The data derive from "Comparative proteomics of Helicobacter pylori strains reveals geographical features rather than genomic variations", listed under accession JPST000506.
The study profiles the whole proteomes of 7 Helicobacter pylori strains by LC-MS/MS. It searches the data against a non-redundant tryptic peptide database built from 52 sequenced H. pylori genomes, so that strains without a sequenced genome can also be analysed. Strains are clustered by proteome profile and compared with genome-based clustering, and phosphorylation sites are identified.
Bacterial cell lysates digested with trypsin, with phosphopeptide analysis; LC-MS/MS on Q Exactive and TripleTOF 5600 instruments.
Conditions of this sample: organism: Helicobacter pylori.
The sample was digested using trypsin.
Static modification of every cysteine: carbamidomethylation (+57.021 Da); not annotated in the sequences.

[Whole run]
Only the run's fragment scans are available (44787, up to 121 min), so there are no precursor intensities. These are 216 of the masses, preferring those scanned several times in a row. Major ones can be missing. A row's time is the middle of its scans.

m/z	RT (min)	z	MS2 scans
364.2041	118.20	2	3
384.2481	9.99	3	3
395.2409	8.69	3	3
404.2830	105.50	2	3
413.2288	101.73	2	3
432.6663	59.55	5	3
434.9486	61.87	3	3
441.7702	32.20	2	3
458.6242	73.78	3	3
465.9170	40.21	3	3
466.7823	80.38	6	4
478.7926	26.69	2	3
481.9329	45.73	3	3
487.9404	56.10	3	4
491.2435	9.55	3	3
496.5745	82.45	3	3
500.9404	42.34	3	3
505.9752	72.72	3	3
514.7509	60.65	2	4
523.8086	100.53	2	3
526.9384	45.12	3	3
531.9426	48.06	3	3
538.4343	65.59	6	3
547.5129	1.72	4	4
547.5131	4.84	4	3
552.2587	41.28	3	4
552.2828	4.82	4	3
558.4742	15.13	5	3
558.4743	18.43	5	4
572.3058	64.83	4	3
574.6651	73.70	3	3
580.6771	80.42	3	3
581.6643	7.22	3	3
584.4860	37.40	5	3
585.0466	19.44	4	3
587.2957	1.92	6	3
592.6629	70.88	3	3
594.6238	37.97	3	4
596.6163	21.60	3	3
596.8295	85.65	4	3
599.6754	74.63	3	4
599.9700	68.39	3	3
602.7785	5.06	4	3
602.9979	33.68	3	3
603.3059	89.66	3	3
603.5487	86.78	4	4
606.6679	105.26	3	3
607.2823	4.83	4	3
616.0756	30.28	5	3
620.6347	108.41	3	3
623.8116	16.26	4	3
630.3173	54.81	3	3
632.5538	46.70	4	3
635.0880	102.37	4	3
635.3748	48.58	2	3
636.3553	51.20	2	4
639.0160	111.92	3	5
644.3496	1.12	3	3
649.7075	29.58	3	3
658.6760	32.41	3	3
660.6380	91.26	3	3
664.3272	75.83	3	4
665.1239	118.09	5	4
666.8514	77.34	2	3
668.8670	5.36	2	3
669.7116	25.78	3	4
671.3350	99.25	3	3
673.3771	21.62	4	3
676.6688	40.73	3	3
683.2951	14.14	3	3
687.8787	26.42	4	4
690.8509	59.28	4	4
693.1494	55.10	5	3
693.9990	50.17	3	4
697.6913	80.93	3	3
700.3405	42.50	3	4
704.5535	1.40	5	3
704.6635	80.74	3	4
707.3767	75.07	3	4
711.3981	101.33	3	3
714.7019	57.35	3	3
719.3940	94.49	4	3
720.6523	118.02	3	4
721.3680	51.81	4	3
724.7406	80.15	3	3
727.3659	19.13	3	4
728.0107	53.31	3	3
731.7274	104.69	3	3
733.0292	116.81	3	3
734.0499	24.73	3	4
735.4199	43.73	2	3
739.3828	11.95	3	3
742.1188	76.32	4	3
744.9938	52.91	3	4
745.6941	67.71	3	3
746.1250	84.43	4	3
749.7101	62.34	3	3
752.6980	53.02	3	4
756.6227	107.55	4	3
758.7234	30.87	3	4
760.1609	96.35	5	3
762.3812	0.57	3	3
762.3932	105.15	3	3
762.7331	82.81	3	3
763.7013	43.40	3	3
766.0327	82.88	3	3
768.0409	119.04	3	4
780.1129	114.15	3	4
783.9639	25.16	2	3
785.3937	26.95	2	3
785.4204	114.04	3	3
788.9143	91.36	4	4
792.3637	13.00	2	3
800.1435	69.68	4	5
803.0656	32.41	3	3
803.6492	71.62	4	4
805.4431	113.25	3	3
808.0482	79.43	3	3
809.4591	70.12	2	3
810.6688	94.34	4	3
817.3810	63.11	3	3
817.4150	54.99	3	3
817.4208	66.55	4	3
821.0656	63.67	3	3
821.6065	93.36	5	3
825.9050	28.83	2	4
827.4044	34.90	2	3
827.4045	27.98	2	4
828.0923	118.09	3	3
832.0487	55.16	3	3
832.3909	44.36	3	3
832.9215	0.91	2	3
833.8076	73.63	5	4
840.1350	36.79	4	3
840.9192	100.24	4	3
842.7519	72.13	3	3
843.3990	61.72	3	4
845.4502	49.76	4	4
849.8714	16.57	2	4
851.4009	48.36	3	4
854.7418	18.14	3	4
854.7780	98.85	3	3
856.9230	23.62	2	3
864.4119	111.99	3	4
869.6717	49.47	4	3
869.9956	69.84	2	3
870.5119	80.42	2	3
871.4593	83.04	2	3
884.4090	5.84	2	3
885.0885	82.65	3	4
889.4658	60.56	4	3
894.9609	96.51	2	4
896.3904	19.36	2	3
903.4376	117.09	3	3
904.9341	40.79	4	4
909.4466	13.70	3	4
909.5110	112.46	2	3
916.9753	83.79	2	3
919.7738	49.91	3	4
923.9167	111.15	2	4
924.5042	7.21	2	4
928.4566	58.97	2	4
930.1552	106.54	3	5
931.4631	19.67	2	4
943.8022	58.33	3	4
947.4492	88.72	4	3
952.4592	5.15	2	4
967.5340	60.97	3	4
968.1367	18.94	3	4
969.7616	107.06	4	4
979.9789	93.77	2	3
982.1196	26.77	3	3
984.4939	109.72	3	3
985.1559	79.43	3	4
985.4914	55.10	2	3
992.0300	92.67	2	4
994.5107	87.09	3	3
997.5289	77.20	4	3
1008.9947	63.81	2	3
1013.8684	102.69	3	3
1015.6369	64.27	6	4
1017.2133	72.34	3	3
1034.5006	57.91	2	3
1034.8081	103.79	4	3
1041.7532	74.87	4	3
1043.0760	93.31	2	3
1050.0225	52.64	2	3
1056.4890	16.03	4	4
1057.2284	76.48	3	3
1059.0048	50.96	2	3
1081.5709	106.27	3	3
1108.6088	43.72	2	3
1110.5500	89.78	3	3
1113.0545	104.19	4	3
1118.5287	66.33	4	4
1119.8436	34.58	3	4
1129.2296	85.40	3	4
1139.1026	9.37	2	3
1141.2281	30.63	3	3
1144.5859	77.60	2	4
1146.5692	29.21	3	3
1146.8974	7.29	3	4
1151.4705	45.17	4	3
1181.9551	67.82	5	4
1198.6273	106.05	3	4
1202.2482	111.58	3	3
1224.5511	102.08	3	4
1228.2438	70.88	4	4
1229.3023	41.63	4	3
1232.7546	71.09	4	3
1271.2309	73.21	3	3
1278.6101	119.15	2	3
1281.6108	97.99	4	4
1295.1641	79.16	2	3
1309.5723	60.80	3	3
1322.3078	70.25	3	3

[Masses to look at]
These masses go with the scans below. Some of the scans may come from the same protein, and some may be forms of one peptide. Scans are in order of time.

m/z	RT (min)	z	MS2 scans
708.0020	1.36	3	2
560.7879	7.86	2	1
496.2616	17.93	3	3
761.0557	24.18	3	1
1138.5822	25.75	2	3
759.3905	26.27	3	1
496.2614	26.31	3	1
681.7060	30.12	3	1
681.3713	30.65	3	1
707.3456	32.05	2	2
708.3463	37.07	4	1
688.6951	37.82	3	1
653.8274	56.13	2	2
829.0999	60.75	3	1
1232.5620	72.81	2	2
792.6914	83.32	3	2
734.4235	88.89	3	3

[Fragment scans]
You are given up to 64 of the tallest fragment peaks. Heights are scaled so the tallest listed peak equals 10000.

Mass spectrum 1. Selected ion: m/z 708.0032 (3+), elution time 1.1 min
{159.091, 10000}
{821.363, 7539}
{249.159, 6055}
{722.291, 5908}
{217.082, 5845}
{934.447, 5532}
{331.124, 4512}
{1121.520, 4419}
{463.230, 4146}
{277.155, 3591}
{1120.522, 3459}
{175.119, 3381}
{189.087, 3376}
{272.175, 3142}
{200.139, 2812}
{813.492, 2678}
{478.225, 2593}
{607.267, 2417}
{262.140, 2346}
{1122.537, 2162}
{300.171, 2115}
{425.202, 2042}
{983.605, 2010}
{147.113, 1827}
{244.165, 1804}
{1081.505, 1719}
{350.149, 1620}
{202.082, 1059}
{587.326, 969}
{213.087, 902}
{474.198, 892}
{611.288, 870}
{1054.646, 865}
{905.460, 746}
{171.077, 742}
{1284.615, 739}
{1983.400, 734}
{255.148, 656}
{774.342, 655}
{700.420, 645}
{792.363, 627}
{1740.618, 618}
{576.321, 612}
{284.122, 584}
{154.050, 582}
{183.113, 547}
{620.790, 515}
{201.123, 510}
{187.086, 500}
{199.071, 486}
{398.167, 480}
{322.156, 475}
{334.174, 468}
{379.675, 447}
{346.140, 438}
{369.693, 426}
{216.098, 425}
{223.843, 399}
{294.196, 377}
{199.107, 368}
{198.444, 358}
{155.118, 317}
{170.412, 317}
Annotated peaks: y1 +K 147.113; y2 +D 262.140; y3 +Y 425.202; y4 +W 611.288; y5 +Y 774.342; y8 +GHI 1081.505; b2 +SE 217.082; b3 +N 331.124; b2-H2O 199.071; a2 189.087; int(PDA) 284.122; int(PDAN) 398.167; int(IYW) 463.230; Imm-W 159.091
Possible peptides:
1. SENLPDANSLGHIYWYDK (fairly confident)
Source protein: LTA synthase family protein (C2842_03005, A0AAC8N0C4)

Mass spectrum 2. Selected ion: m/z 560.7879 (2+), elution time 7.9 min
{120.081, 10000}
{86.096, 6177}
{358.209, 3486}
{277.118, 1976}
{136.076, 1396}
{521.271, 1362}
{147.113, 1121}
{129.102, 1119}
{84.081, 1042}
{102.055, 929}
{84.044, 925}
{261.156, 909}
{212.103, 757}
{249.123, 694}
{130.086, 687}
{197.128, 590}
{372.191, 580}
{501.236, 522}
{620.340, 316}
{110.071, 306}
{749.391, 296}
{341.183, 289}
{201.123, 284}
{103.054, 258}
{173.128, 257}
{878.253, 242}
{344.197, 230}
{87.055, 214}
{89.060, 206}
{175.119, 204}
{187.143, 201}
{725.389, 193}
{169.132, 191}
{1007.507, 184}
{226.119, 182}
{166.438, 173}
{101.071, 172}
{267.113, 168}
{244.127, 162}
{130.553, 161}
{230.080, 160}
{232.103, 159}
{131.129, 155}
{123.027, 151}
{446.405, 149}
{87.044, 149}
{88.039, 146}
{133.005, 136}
Annotated peaks: y1 +K 147.113; y2 +N 261.156; y3 +P 358.209; y4 +Y 521.271; y5 +V 620.340; y6 +E 749.391; b3 +(-17.03)-QLF 372.191; b4 +E 501.236; y1-H2O 129.102; y1-NH3 130.086; y2-NH3 244.127; y3-NH3 341.183; a1 84.044; a2 197.128; a3 344.197; int(PN) 212.103; int(FE-CO) 249.123; int(FE) 277.118; Imm-K-NH3 84.081; Imm-L/I 86.096; Imm-N 87.055; Imm-Q 101.071; Imm-E 102.055; Imm-F 120.081; Imm-Y 136.076
Possible peptides:
1. (-17.03)-QLFEVYPNK (confident)
Source protein: NAD-dependent protein deacylase (cobB, O25849)

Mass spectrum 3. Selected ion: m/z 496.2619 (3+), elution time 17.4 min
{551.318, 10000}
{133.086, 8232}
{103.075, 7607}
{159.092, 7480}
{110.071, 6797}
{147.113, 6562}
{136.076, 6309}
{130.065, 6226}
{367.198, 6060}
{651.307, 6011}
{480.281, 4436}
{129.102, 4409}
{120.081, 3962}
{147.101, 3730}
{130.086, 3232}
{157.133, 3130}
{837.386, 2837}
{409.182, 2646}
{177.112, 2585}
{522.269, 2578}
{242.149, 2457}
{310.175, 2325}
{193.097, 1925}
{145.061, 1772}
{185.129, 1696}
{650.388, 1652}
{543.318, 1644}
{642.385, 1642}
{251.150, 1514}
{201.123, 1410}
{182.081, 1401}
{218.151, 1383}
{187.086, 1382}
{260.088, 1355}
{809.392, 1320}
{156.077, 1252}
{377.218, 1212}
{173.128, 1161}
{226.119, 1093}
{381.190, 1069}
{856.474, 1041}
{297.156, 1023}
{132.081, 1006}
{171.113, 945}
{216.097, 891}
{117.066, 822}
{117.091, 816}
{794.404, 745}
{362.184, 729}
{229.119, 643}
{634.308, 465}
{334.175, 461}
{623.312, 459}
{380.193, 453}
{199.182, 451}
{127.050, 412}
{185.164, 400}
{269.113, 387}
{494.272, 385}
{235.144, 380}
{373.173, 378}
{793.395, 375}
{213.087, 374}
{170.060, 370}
Annotated peaks: y1 +K 147.113; y2 +Y 310.175; y3 +G 367.198; y4 +L 480.281; y5 +A 551.318; y6 +V 650.388; b4 409.182; b5 +L 522.269; b6 +E 651.307; b7 +W 837.386; y1-H2O 129.102; y1-NH3 130.086; a2 145.061; a4 381.190; a5 494.272; a6 623.312; a7 809.392; int(AL-CO) 157.133; int(VA) 171.113; int(AL) 185.129; int(ALG) 242.149; int(HL) 251.150; int(LGY) 334.175; int(HLE-H2O) 362.184; int(HLE) 380.193; Imm-H 110.071; Imm-Y 136.076; Imm-W 159.092
Possible peptides:
1. DGVHLEWVALGYK (confident)
Source protein: Zinc protease PqqE (pqqE, O25656)

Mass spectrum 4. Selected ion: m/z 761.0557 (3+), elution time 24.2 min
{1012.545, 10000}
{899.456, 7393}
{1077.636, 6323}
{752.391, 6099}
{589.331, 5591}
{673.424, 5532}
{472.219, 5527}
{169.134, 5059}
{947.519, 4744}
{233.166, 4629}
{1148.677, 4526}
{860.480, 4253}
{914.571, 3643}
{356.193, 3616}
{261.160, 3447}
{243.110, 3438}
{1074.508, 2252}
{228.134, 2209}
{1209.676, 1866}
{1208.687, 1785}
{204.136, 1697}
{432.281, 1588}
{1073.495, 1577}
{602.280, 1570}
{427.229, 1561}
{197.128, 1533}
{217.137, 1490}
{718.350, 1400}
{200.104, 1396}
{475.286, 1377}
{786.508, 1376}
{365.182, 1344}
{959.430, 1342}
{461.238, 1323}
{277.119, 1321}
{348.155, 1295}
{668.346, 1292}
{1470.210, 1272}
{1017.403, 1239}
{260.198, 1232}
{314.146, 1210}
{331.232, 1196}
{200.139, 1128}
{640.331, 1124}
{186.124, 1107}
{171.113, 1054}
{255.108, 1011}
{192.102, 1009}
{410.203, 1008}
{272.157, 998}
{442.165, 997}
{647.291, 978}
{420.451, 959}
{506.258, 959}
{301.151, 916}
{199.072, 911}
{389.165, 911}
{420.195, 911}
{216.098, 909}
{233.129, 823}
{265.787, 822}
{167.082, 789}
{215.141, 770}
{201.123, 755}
Annotated peaks: y2 +GK 204.136; y5 +TGL 475.286; y7 +GG 589.331; y8 +Y 752.391; y9 +F 899.456; y10 +L 1012.545; y12 +PV 1208.687; b2 +VA 171.113; b6 602.280; b9 +PPY 959.430; b10 +N 1073.495; y2-H2O 186.124; int(GGT) 216.098; int(GLG) 228.134; int(PPYN) 472.219
Possible peptides:
1. VAQSDTPPYNPVLFYGGTGLGK (fairly confident)
Source protein: Chromosomal replication initiator protein DnaA (dnaA, O26057)

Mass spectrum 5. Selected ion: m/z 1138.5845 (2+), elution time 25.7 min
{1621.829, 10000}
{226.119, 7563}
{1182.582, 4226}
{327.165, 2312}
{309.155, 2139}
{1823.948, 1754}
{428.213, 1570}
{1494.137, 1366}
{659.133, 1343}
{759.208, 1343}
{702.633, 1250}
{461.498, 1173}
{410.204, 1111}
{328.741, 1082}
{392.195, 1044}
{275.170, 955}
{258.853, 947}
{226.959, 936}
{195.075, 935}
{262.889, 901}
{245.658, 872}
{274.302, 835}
Annotated peaks: y2 +QK 275.170; y10 1182.582; y14 1621.829; y16 +TT 1823.948; int(PQT-H2O) 309.155; int(PQT) 327.165; int(PQTT) 428.213
Possible peptides:
1. LNPQTTPQTIATYGLSWEQK (tentative)
Source protein: Band 7 domain-containing protein (BIZ48_00650, A0A024C3S1), if the peptide is right

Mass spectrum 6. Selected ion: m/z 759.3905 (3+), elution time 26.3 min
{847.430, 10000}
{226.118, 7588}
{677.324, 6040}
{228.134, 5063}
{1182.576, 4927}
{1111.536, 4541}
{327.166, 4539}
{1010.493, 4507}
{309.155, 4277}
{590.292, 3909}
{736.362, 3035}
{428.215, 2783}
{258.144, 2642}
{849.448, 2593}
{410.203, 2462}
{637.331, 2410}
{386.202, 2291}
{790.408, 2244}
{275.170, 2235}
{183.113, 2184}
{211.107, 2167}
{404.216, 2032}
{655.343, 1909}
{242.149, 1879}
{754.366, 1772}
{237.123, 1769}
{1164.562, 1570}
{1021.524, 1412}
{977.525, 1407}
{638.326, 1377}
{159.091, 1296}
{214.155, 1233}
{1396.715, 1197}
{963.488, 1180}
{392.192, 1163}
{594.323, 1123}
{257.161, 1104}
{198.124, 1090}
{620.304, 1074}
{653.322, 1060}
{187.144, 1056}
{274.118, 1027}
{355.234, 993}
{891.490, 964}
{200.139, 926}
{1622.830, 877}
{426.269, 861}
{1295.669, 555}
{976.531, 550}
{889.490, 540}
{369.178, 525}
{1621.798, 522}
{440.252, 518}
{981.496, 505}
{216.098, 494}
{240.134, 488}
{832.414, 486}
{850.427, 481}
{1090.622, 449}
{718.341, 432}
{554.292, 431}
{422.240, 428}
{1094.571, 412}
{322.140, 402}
Annotated peaks: y2 +QK 275.170; y3 +E 404.216; y4 +W 590.292; y5 +S 677.324; y6 +L 790.408; y7 +G 847.430; y8 +Y 1010.493; y9 +T 1111.536; y10 +A 1182.576; y11 +I 1295.669; y12 +T 1396.715; y14 +PQ 1621.798; b2 +LN 228.134; b5 +PQT 554.292; b6 +T 655.343; b9 +PQT 981.496; b10 +I 1094.571; y2-H2O 257.161; y2-NH3 258.144; y3-H2O 386.202; y10-H2O 1164.562; y13-NH3(2+) 754.366; b2-NH3 211.107; b6-H2O 637.331; b9-H2O 963.488; a2 200.139; int(PQ-CO) 198.124; int(PQ) 226.118; int(SW) 274.118; int(PQT-H2O) 309.155; int(TYG) 322.140; int(PQT) 327.166; int(PQTT) 428.215; int(PQTI) 440.252; int(PQTTPQ) 653.322; Imm-W 159.091
Possible peptides:
1. LNPQTTPQTIATYGLSWEQK (confident)
Source protein: Band 7 domain-containing protein (BIZ48_00650, A0A024C3S1)

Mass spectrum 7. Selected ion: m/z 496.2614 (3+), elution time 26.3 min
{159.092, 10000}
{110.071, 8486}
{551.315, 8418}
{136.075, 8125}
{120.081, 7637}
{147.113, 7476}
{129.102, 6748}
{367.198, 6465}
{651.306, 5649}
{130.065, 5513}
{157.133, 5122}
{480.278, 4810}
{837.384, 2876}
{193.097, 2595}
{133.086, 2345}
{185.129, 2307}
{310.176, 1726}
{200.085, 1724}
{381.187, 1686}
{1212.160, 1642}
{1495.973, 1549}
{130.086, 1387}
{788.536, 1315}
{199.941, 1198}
The same precursor as scan 3, but 9 min later. Shared peaks include that scan's b6, b7, y1, y2, y3, y4 and y5.
Annotated peaks: y1 +K 147.113; y2 +Y 310.176; y3 +G 367.198; y4 +L 480.278; y5 +A 551.315; b6 651.306; b7 +W 837.384; y1-H2O 129.102; y1-NH3 130.086; int(AL-CO) 157.133; int(AL) 185.129; Imm-H 110.071; Imm-Y 136.075; Imm-W 159.092
Possible peptides:
1. DGVHLEWVALGYK (confident)
Source protein: Zinc protease PqqE (pqqE, O25656)

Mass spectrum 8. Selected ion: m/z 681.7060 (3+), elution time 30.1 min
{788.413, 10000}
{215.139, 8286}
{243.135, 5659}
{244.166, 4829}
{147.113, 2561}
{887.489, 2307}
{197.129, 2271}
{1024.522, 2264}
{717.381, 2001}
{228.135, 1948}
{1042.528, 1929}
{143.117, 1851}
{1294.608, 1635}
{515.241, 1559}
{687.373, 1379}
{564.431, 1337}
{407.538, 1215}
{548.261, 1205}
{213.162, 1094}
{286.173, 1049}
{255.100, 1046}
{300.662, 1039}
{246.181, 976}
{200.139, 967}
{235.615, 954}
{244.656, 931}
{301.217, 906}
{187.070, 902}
Annotated peaks: y1 +K 147.113; y2 +V 246.181; y6 717.381; y7 +A 788.413; y8 +V 887.489; b2 +EL 243.135; b9 1042.528; b9-H2O 1024.522; a2 215.139; int(AD) 187.070; int(VQ-CO) 200.139; int(VQ) 228.135
Possible peptides:
1. ELVQSKLEDLVADENLVK selected as M+1 (fairly confident)
Source protein: ATP-dependent protease ATPase subunit HslU (hslU, O25254)

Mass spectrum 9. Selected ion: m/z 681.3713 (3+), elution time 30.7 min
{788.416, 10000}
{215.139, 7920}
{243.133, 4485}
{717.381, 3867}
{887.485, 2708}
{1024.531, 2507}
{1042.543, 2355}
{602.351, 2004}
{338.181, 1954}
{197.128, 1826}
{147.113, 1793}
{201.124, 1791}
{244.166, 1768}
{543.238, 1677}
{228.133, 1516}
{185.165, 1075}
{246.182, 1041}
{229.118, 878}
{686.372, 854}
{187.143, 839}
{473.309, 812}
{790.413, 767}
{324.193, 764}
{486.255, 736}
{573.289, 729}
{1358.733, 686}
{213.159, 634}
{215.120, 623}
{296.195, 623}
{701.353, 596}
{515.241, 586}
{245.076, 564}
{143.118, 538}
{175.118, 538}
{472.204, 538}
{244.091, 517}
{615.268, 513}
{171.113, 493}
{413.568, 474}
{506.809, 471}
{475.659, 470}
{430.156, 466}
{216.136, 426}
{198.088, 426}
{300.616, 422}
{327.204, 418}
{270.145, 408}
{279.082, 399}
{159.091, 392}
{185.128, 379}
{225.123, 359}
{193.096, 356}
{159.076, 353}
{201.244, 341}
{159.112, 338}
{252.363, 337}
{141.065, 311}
Annotated peaks: y1 +K 147.113; y2 +V 246.182; y4 +NL 473.309; y5 +E 602.351; y6 +D 717.381; y7 +A 788.416; y8 +V 887.485; b2 +EL 243.133; b9 1042.543; b2-H2O 225.123; b3-H2O 324.193; b9-H2O 1024.531; a2 215.139; int(VA-CO) 143.118; int(VA) 171.113; int(LV-CO) 185.165; int(DL-CO) 201.124; int(LV) 213.159; int(SK) 216.136; int(VQ) 228.133; int(DL) 229.118; int(ED) 245.076; int(NLV) 327.204; int(ADEN) 430.156; int(DENL) 472.204; int(KLED) 486.255
Possible peptides:
1. ELVQSKLEDLVADENLVK (confident)
Source protein: ATP-dependent protease ATPase subunit HslU (hslU, O25254)

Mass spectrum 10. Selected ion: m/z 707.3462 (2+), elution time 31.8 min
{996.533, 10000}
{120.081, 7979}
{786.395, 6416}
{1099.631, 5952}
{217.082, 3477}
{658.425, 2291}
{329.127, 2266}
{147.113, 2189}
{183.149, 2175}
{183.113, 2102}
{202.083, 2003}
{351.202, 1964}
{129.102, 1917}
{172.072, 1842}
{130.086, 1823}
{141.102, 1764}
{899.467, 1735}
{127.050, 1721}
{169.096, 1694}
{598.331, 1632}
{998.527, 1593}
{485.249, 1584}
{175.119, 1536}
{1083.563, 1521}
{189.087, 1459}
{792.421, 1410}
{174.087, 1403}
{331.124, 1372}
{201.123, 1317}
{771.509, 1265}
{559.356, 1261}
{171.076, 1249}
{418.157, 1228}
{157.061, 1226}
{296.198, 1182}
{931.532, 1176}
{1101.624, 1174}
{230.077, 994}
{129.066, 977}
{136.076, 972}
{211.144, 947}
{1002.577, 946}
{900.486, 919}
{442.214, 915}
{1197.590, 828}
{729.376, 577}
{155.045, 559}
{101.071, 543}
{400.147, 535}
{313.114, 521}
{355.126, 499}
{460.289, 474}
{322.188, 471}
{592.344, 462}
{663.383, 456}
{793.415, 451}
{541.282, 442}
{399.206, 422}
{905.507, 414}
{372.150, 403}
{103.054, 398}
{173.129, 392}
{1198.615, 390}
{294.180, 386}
Annotated peaks: y1 +R 175.119; y2 +F 322.188; y3 +Y 485.249; y4 +L 598.331; y5 +M 729.376; y6 +G 786.395; y8 +PI 996.533; y9 +S 1083.563; b2 +TD 217.082; b3 +N 331.124; b4 +S 418.157; b3-H2O 313.114; b4-H2O 400.147; a2 189.087; int(NS-CO) 174.087; int(PI-CO) 183.149; int(NS) 202.083; int(PI) 211.144; int(DN) 230.077; int(PIGM) 399.206; Imm-F 120.081; Imm-Y 136.076
Possible peptides:
1. TDNSPIGMLYFR (confident)
Source protein: Zinc protease PqqE (pqqE, O25656)

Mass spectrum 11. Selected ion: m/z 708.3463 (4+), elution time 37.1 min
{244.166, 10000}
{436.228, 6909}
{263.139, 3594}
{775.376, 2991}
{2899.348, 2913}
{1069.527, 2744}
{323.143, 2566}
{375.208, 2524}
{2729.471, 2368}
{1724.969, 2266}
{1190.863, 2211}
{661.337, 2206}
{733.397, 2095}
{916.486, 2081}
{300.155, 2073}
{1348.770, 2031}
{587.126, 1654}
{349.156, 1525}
Annotated peaks: y2 +PK 244.166; y3 +M 375.208; b3 +NAH 323.143; b4 +L 436.228; b6 +PQ 661.337; b7 +N 775.376
Possible peptides:
1. NAHLPQNVQCINNSAVHAMQDLMPK (fairly confident)
Source protein: a variant or close relative of NAD-dependent protein deacylase (cobB, O25849)

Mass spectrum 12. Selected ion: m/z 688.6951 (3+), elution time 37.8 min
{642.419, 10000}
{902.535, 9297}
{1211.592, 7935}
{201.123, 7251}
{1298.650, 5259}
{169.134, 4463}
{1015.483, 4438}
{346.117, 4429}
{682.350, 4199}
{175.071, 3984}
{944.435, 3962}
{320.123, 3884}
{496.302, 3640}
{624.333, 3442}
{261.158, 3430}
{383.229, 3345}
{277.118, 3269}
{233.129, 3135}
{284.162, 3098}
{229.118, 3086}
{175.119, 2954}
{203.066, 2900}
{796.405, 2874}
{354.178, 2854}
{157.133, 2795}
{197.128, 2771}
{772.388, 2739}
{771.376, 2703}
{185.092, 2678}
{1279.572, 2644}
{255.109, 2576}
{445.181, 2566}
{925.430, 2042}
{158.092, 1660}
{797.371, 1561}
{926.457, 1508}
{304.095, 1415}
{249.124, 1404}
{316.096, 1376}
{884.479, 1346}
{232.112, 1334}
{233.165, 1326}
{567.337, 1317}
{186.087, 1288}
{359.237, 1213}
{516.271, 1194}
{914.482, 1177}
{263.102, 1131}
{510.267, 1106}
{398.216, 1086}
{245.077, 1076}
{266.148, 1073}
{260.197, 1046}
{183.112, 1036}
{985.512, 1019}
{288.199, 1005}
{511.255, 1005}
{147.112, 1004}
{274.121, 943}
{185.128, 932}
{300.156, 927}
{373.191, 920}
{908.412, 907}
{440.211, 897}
Annotated peaks: y1 +K 147.112; y2 +L 260.197; y6 642.419; y8 +PY 902.535; b2 +NA 186.087; b3 +C 346.117; b4 +V 445.181; b8 771.376; a2 158.092; precursor-H2O(3+) 682.350; int(PSV-H2O) 266.148; int(PSV) 284.162; int(CVI) 373.191; int(PSVV) 383.229
Possible peptides:
1. NACVIGGVFENPYPSVVLK selected as M+1 (fairly confident)
Source protein: Hydrogenase expression/formation protein HypE (BB451_00615, A0AB73QR03)

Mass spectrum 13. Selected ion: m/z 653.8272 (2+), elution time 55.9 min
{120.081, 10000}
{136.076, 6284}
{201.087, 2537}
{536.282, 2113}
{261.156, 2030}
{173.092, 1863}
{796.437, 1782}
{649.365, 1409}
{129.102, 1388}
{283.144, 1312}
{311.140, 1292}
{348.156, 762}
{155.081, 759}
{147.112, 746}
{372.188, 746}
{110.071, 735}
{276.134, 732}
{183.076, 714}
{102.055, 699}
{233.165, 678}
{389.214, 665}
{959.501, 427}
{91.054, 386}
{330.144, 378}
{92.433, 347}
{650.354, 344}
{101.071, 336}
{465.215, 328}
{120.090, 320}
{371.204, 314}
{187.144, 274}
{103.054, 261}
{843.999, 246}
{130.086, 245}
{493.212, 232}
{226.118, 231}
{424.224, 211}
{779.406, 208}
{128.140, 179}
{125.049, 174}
Annotated peaks: y1 +K 147.112; y2 +N 261.156; y3 +Q 389.214; y4 +F 536.282; y5 +L 649.365; y6 +F 796.437; y7 +Y 959.501; b2 +EA 201.087; b3 +F 348.156; y1-H2O 129.102; y1-NH3 130.086; y3-H2O 371.204; y3-NH3 372.188; y6-NH3 779.406; b2-H2O 183.076; b3-H2O 330.144; b4-H2O 493.212; a1 102.055; a2 173.092; int(FQ) 276.134; int(FY-CO) 283.144; int(FY) 311.140; int(YFL) 424.224; Imm-Q 101.071; Imm-F 120.081; Imm-Y 136.076
Possible peptides:
1. EAFYFLFQNK (confident)
Source protein: Pilus assembly protein PilN (B0X64_09940, A0A2A6YMG5)

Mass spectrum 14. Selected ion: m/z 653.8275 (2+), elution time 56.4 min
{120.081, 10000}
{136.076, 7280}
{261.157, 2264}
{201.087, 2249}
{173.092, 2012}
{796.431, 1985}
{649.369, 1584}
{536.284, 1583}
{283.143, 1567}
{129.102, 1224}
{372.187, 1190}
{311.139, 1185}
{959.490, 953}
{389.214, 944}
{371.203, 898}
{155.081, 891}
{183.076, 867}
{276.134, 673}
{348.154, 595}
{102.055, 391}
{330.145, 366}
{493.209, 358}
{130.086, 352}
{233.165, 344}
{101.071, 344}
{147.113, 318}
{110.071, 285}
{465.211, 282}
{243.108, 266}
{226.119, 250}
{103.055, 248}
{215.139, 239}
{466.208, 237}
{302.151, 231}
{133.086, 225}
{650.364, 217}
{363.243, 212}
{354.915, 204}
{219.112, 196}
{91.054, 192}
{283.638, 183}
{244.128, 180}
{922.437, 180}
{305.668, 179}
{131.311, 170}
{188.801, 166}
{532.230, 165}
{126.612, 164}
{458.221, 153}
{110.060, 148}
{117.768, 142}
Same precursor as scan 13. Shared peaks include scan 13's b3, y1, y2, y3, y4, y5, y6 and y7.
Annotated peaks: y1 +K 147.113; y2 +N 261.157; y3 +Q 389.214; y4 +F 536.284; y5 +L 649.369; y6 +F 796.431; y7 +Y 959.490; b2 +EA 201.087; b3 +F 348.154; y1-H2O 129.102; y1-NH3 130.086; y2-NH3 244.128; y3-H2O 371.203; y3-NH3 372.187; b2-H2O 183.076; b3-H2O 330.145; b4-H2O 493.209; a1 102.055; a2 173.092; int(AF) 219.112; int(QN) 243.108; int(FQ) 276.134; int(FY-CO) 283.143; int(FY) 311.139; Imm-Q 101.071; Imm-F 120.081; Imm-Y 136.076
Possible peptides:
1. EAFYFLFQNK (confident)
Source protein: Pilus assembly protein PilN (B0X64_09940, A0A2A6YMG5)

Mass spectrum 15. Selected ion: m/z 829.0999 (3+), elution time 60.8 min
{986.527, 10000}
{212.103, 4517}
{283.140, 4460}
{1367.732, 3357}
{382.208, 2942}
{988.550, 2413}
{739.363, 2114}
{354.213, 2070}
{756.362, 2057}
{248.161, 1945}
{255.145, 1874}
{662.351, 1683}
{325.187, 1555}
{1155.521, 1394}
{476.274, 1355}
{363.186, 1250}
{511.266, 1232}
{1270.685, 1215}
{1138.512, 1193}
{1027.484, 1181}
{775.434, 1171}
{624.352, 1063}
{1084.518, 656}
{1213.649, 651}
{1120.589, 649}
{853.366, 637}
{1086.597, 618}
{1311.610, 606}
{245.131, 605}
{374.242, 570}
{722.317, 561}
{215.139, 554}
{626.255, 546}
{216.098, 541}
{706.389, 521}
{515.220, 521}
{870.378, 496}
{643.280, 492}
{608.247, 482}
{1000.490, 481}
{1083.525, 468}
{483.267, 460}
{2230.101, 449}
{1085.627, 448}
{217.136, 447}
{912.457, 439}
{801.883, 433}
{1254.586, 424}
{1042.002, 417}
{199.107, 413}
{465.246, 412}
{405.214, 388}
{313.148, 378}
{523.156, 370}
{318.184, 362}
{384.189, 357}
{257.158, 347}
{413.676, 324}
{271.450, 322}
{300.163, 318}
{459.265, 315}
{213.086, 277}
Annotated peaks: y2 +TK 248.161; y3 +D 363.186; y4 +I 476.274; y5 +W 662.351; y6 +I 775.434; y8 +PN 986.527; y11 +GAV 1213.649; y12 +G 1270.685; b2 +TN 216.098; b5 +NNA 515.220; b6 +Q 643.280; b7 +I 756.362; b9 +ML 1000.490; b6-NH3 626.255; b8-NH3 870.378; b10-H2O 1083.525; b10-NH3 1084.518; b12-NH3 1254.586; b13-NH3 1311.610; int(PNI) 325.187; int(AVPN) 382.208; int(IMLT) 459.265; int(PNIW) 511.266; int(PNIWI) 624.352
Possible peptides:
1. TNNNAQIMLTP(+15.99)GGAVPNIWIDTK selected as M+1 (tentative)
2. TNNNAQIM(+15.99)LTPGGAVPNIWIDTK selected as M+1 (doubtful)
Too few site-determining ions to place the modification firmly.
Source protein: Band 7 domain-containing protein (BIZ48_00650, A0A024C3S1)

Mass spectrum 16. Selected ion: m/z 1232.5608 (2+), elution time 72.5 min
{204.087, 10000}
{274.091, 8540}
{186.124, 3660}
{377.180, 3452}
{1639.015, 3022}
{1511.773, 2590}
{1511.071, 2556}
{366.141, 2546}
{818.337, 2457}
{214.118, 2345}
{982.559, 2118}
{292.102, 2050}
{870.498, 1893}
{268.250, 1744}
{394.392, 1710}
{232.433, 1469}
Annotated peaks: b2 +NV 214.118; b3 +Y 377.180; a2 186.124
Possible peptides:
1. NVYFPLDAYNEEQFETLEDK (tentative)
Source protein: MFS transporter (C2842_06105, A0AAC8SBA6), if the peptide is right

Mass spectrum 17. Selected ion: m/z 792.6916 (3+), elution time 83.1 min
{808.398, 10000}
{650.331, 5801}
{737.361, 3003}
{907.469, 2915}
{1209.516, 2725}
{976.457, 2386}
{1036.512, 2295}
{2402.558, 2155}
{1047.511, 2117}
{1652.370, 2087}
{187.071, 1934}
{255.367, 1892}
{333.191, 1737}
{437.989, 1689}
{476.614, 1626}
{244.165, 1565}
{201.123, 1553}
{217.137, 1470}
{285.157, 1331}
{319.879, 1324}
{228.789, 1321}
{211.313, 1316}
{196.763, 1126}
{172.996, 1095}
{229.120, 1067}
Annotated peaks: y2 +WK 333.191; y5 +PYG 650.331; y6 +S 737.361; y7 +A 808.398; y8 +V 907.469; y9 +E 1036.512; b2 +DA 187.071; b11 1209.516; int(DI-CO) 201.123; int(DI) 229.120
Possible peptides:
1. DADGLWEGHDIMEVASPYGWK (fairly confident)
Source protein: NAD-dependent protein deacylase (cobB, O25849)

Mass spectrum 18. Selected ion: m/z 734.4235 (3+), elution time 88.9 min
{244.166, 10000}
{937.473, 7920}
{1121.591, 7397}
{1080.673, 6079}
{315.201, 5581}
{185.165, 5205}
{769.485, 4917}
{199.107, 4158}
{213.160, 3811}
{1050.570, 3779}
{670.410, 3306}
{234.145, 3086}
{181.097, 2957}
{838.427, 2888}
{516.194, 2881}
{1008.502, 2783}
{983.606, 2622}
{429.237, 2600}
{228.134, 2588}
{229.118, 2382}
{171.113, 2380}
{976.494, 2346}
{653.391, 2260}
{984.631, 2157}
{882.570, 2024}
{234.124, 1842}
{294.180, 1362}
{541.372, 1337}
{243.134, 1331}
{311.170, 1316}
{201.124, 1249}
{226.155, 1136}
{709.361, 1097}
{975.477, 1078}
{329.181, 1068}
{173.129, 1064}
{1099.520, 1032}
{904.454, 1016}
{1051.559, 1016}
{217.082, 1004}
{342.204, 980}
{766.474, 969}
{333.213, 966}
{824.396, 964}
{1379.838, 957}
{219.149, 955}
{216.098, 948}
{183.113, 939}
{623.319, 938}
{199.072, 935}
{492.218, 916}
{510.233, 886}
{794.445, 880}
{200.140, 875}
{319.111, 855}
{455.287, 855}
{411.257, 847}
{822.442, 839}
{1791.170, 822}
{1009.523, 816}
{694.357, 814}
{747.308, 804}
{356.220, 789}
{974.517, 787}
Annotated peaks: y2 +PK 244.166; y3 +A 315.201; y5 +LI 541.372; y6 +E 670.410; y7 +V 769.485; y8 +I 882.570; y9 +T 983.606; y10 +P 1080.673; y13 +DIA 1379.838; b2 +IS 201.124; b3 +Q 329.181; b7 709.361; b8 +L 822.442; b9 +D 937.473; b10 +I 1050.570; b11 +A 1121.591; y2-H2O 226.155; y4-NH3 411.257; y6-NH3 653.391; b2-H2O 183.113; b3-H2O 311.170; a2 173.129; int(PT-CO) 171.113; int(PT-H2O) 181.097; int(IV-CO) 185.165; int(PT) 199.107; int(QV-CO) 200.140; int(IV) 213.160; int(SQ) 216.098; int(QV) 228.134; int(LD) 229.118; int(EL) 243.134; int(LDI) 342.204; int(ELI) 356.220; int(IVEL) 455.287
Possible peptides:
1. ISQVGSHLDIAPTIVELIAPK (confident)
Source protein: a variant or close relative of LTA synthase family protein (C2842_03005, A0AAC8N0C4)

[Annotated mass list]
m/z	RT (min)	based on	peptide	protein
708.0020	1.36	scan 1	SENLPDANSLGHIYWYDK	LTA synthase family protein (A0AAC8N0C4)
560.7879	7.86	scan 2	(-17.03)-QLFEVYPNK	cobB
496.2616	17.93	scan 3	DGVHLEWVALGYK	pqqE
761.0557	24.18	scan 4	VAQSDTPPYNPVLFYGGTGLGK	dnaA
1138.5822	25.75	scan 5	LNPQTTPQTIATYGLSWEQK (uncertain)	Band 7 domain-containing protein (A0A024C3S1), if the peptide is right
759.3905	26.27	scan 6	LNPQTTPQTIATYGLSWEQK	Band 7 domain-containing protein (A0A024C3S1)
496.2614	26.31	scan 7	DGVHLEWVALGYK	pqqE
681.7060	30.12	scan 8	ELVQSKLEDLVADENLVK selected as M+1	hslU
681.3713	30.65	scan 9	ELVQSKLEDLVADENLVK	hslU
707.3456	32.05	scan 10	TDNSPIGMLYFR	pqqE
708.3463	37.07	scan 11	NAHLPQNVQCINNSAVHAMQDLMPK	a variant or close relative of cobB
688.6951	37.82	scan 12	NACVIGGVFENPYPSVVLK selected as M+1	Hydrogenase expression/formation protein HypE (A0AB73QR03)
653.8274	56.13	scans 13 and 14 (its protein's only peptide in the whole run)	EAFYFLFQNK	Pilus assembly protein PilN (A0A2A6YMG5) (rests on one peptide)
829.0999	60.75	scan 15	TNNNAQIMLTP(+15.99)GGAVPNIWIDTK selected as M+1 (site uncertain)	Band 7 domain-containing protein (A0A024C3S1)
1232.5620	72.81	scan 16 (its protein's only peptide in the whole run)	NVYFPLDAYNEEQFETLEDK (uncertain)	MFS transporter (A0AAC8SBA6), if the peptide is right (rests on one peptide)
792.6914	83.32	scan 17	DADGLWEGHDIMEVASPYGWK	cobB
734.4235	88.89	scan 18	ISQVGSHLDIAPTIVELIAPK	a variant or close relative of LTA synthase family protein (A0AAC8N0C4)

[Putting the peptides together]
- Scans 1 and 18: 2 peptides of LTA synthase family protein (C2842_03005, A0AAC8N0C4) or of its close relatives.
- Scans 2, 11 and 17: 3 peptides of NAD-dependent protein deacylase (cobB, O25849) or of its close relatives.
- Scans 3, 7 and 10: 2 peptides of Zinc protease PqqE (pqqE, O25656). These scans cover residues 163-174 and 270-282 of its 444 residues.
- Scans 6 and 15: 2 peptides of Band 7 domain-containing protein (BIZ48_00650, A0A024C3S1). These scans cover residues 150-169 and 327-349 of its 362 residues. Scan 5 may belong here too.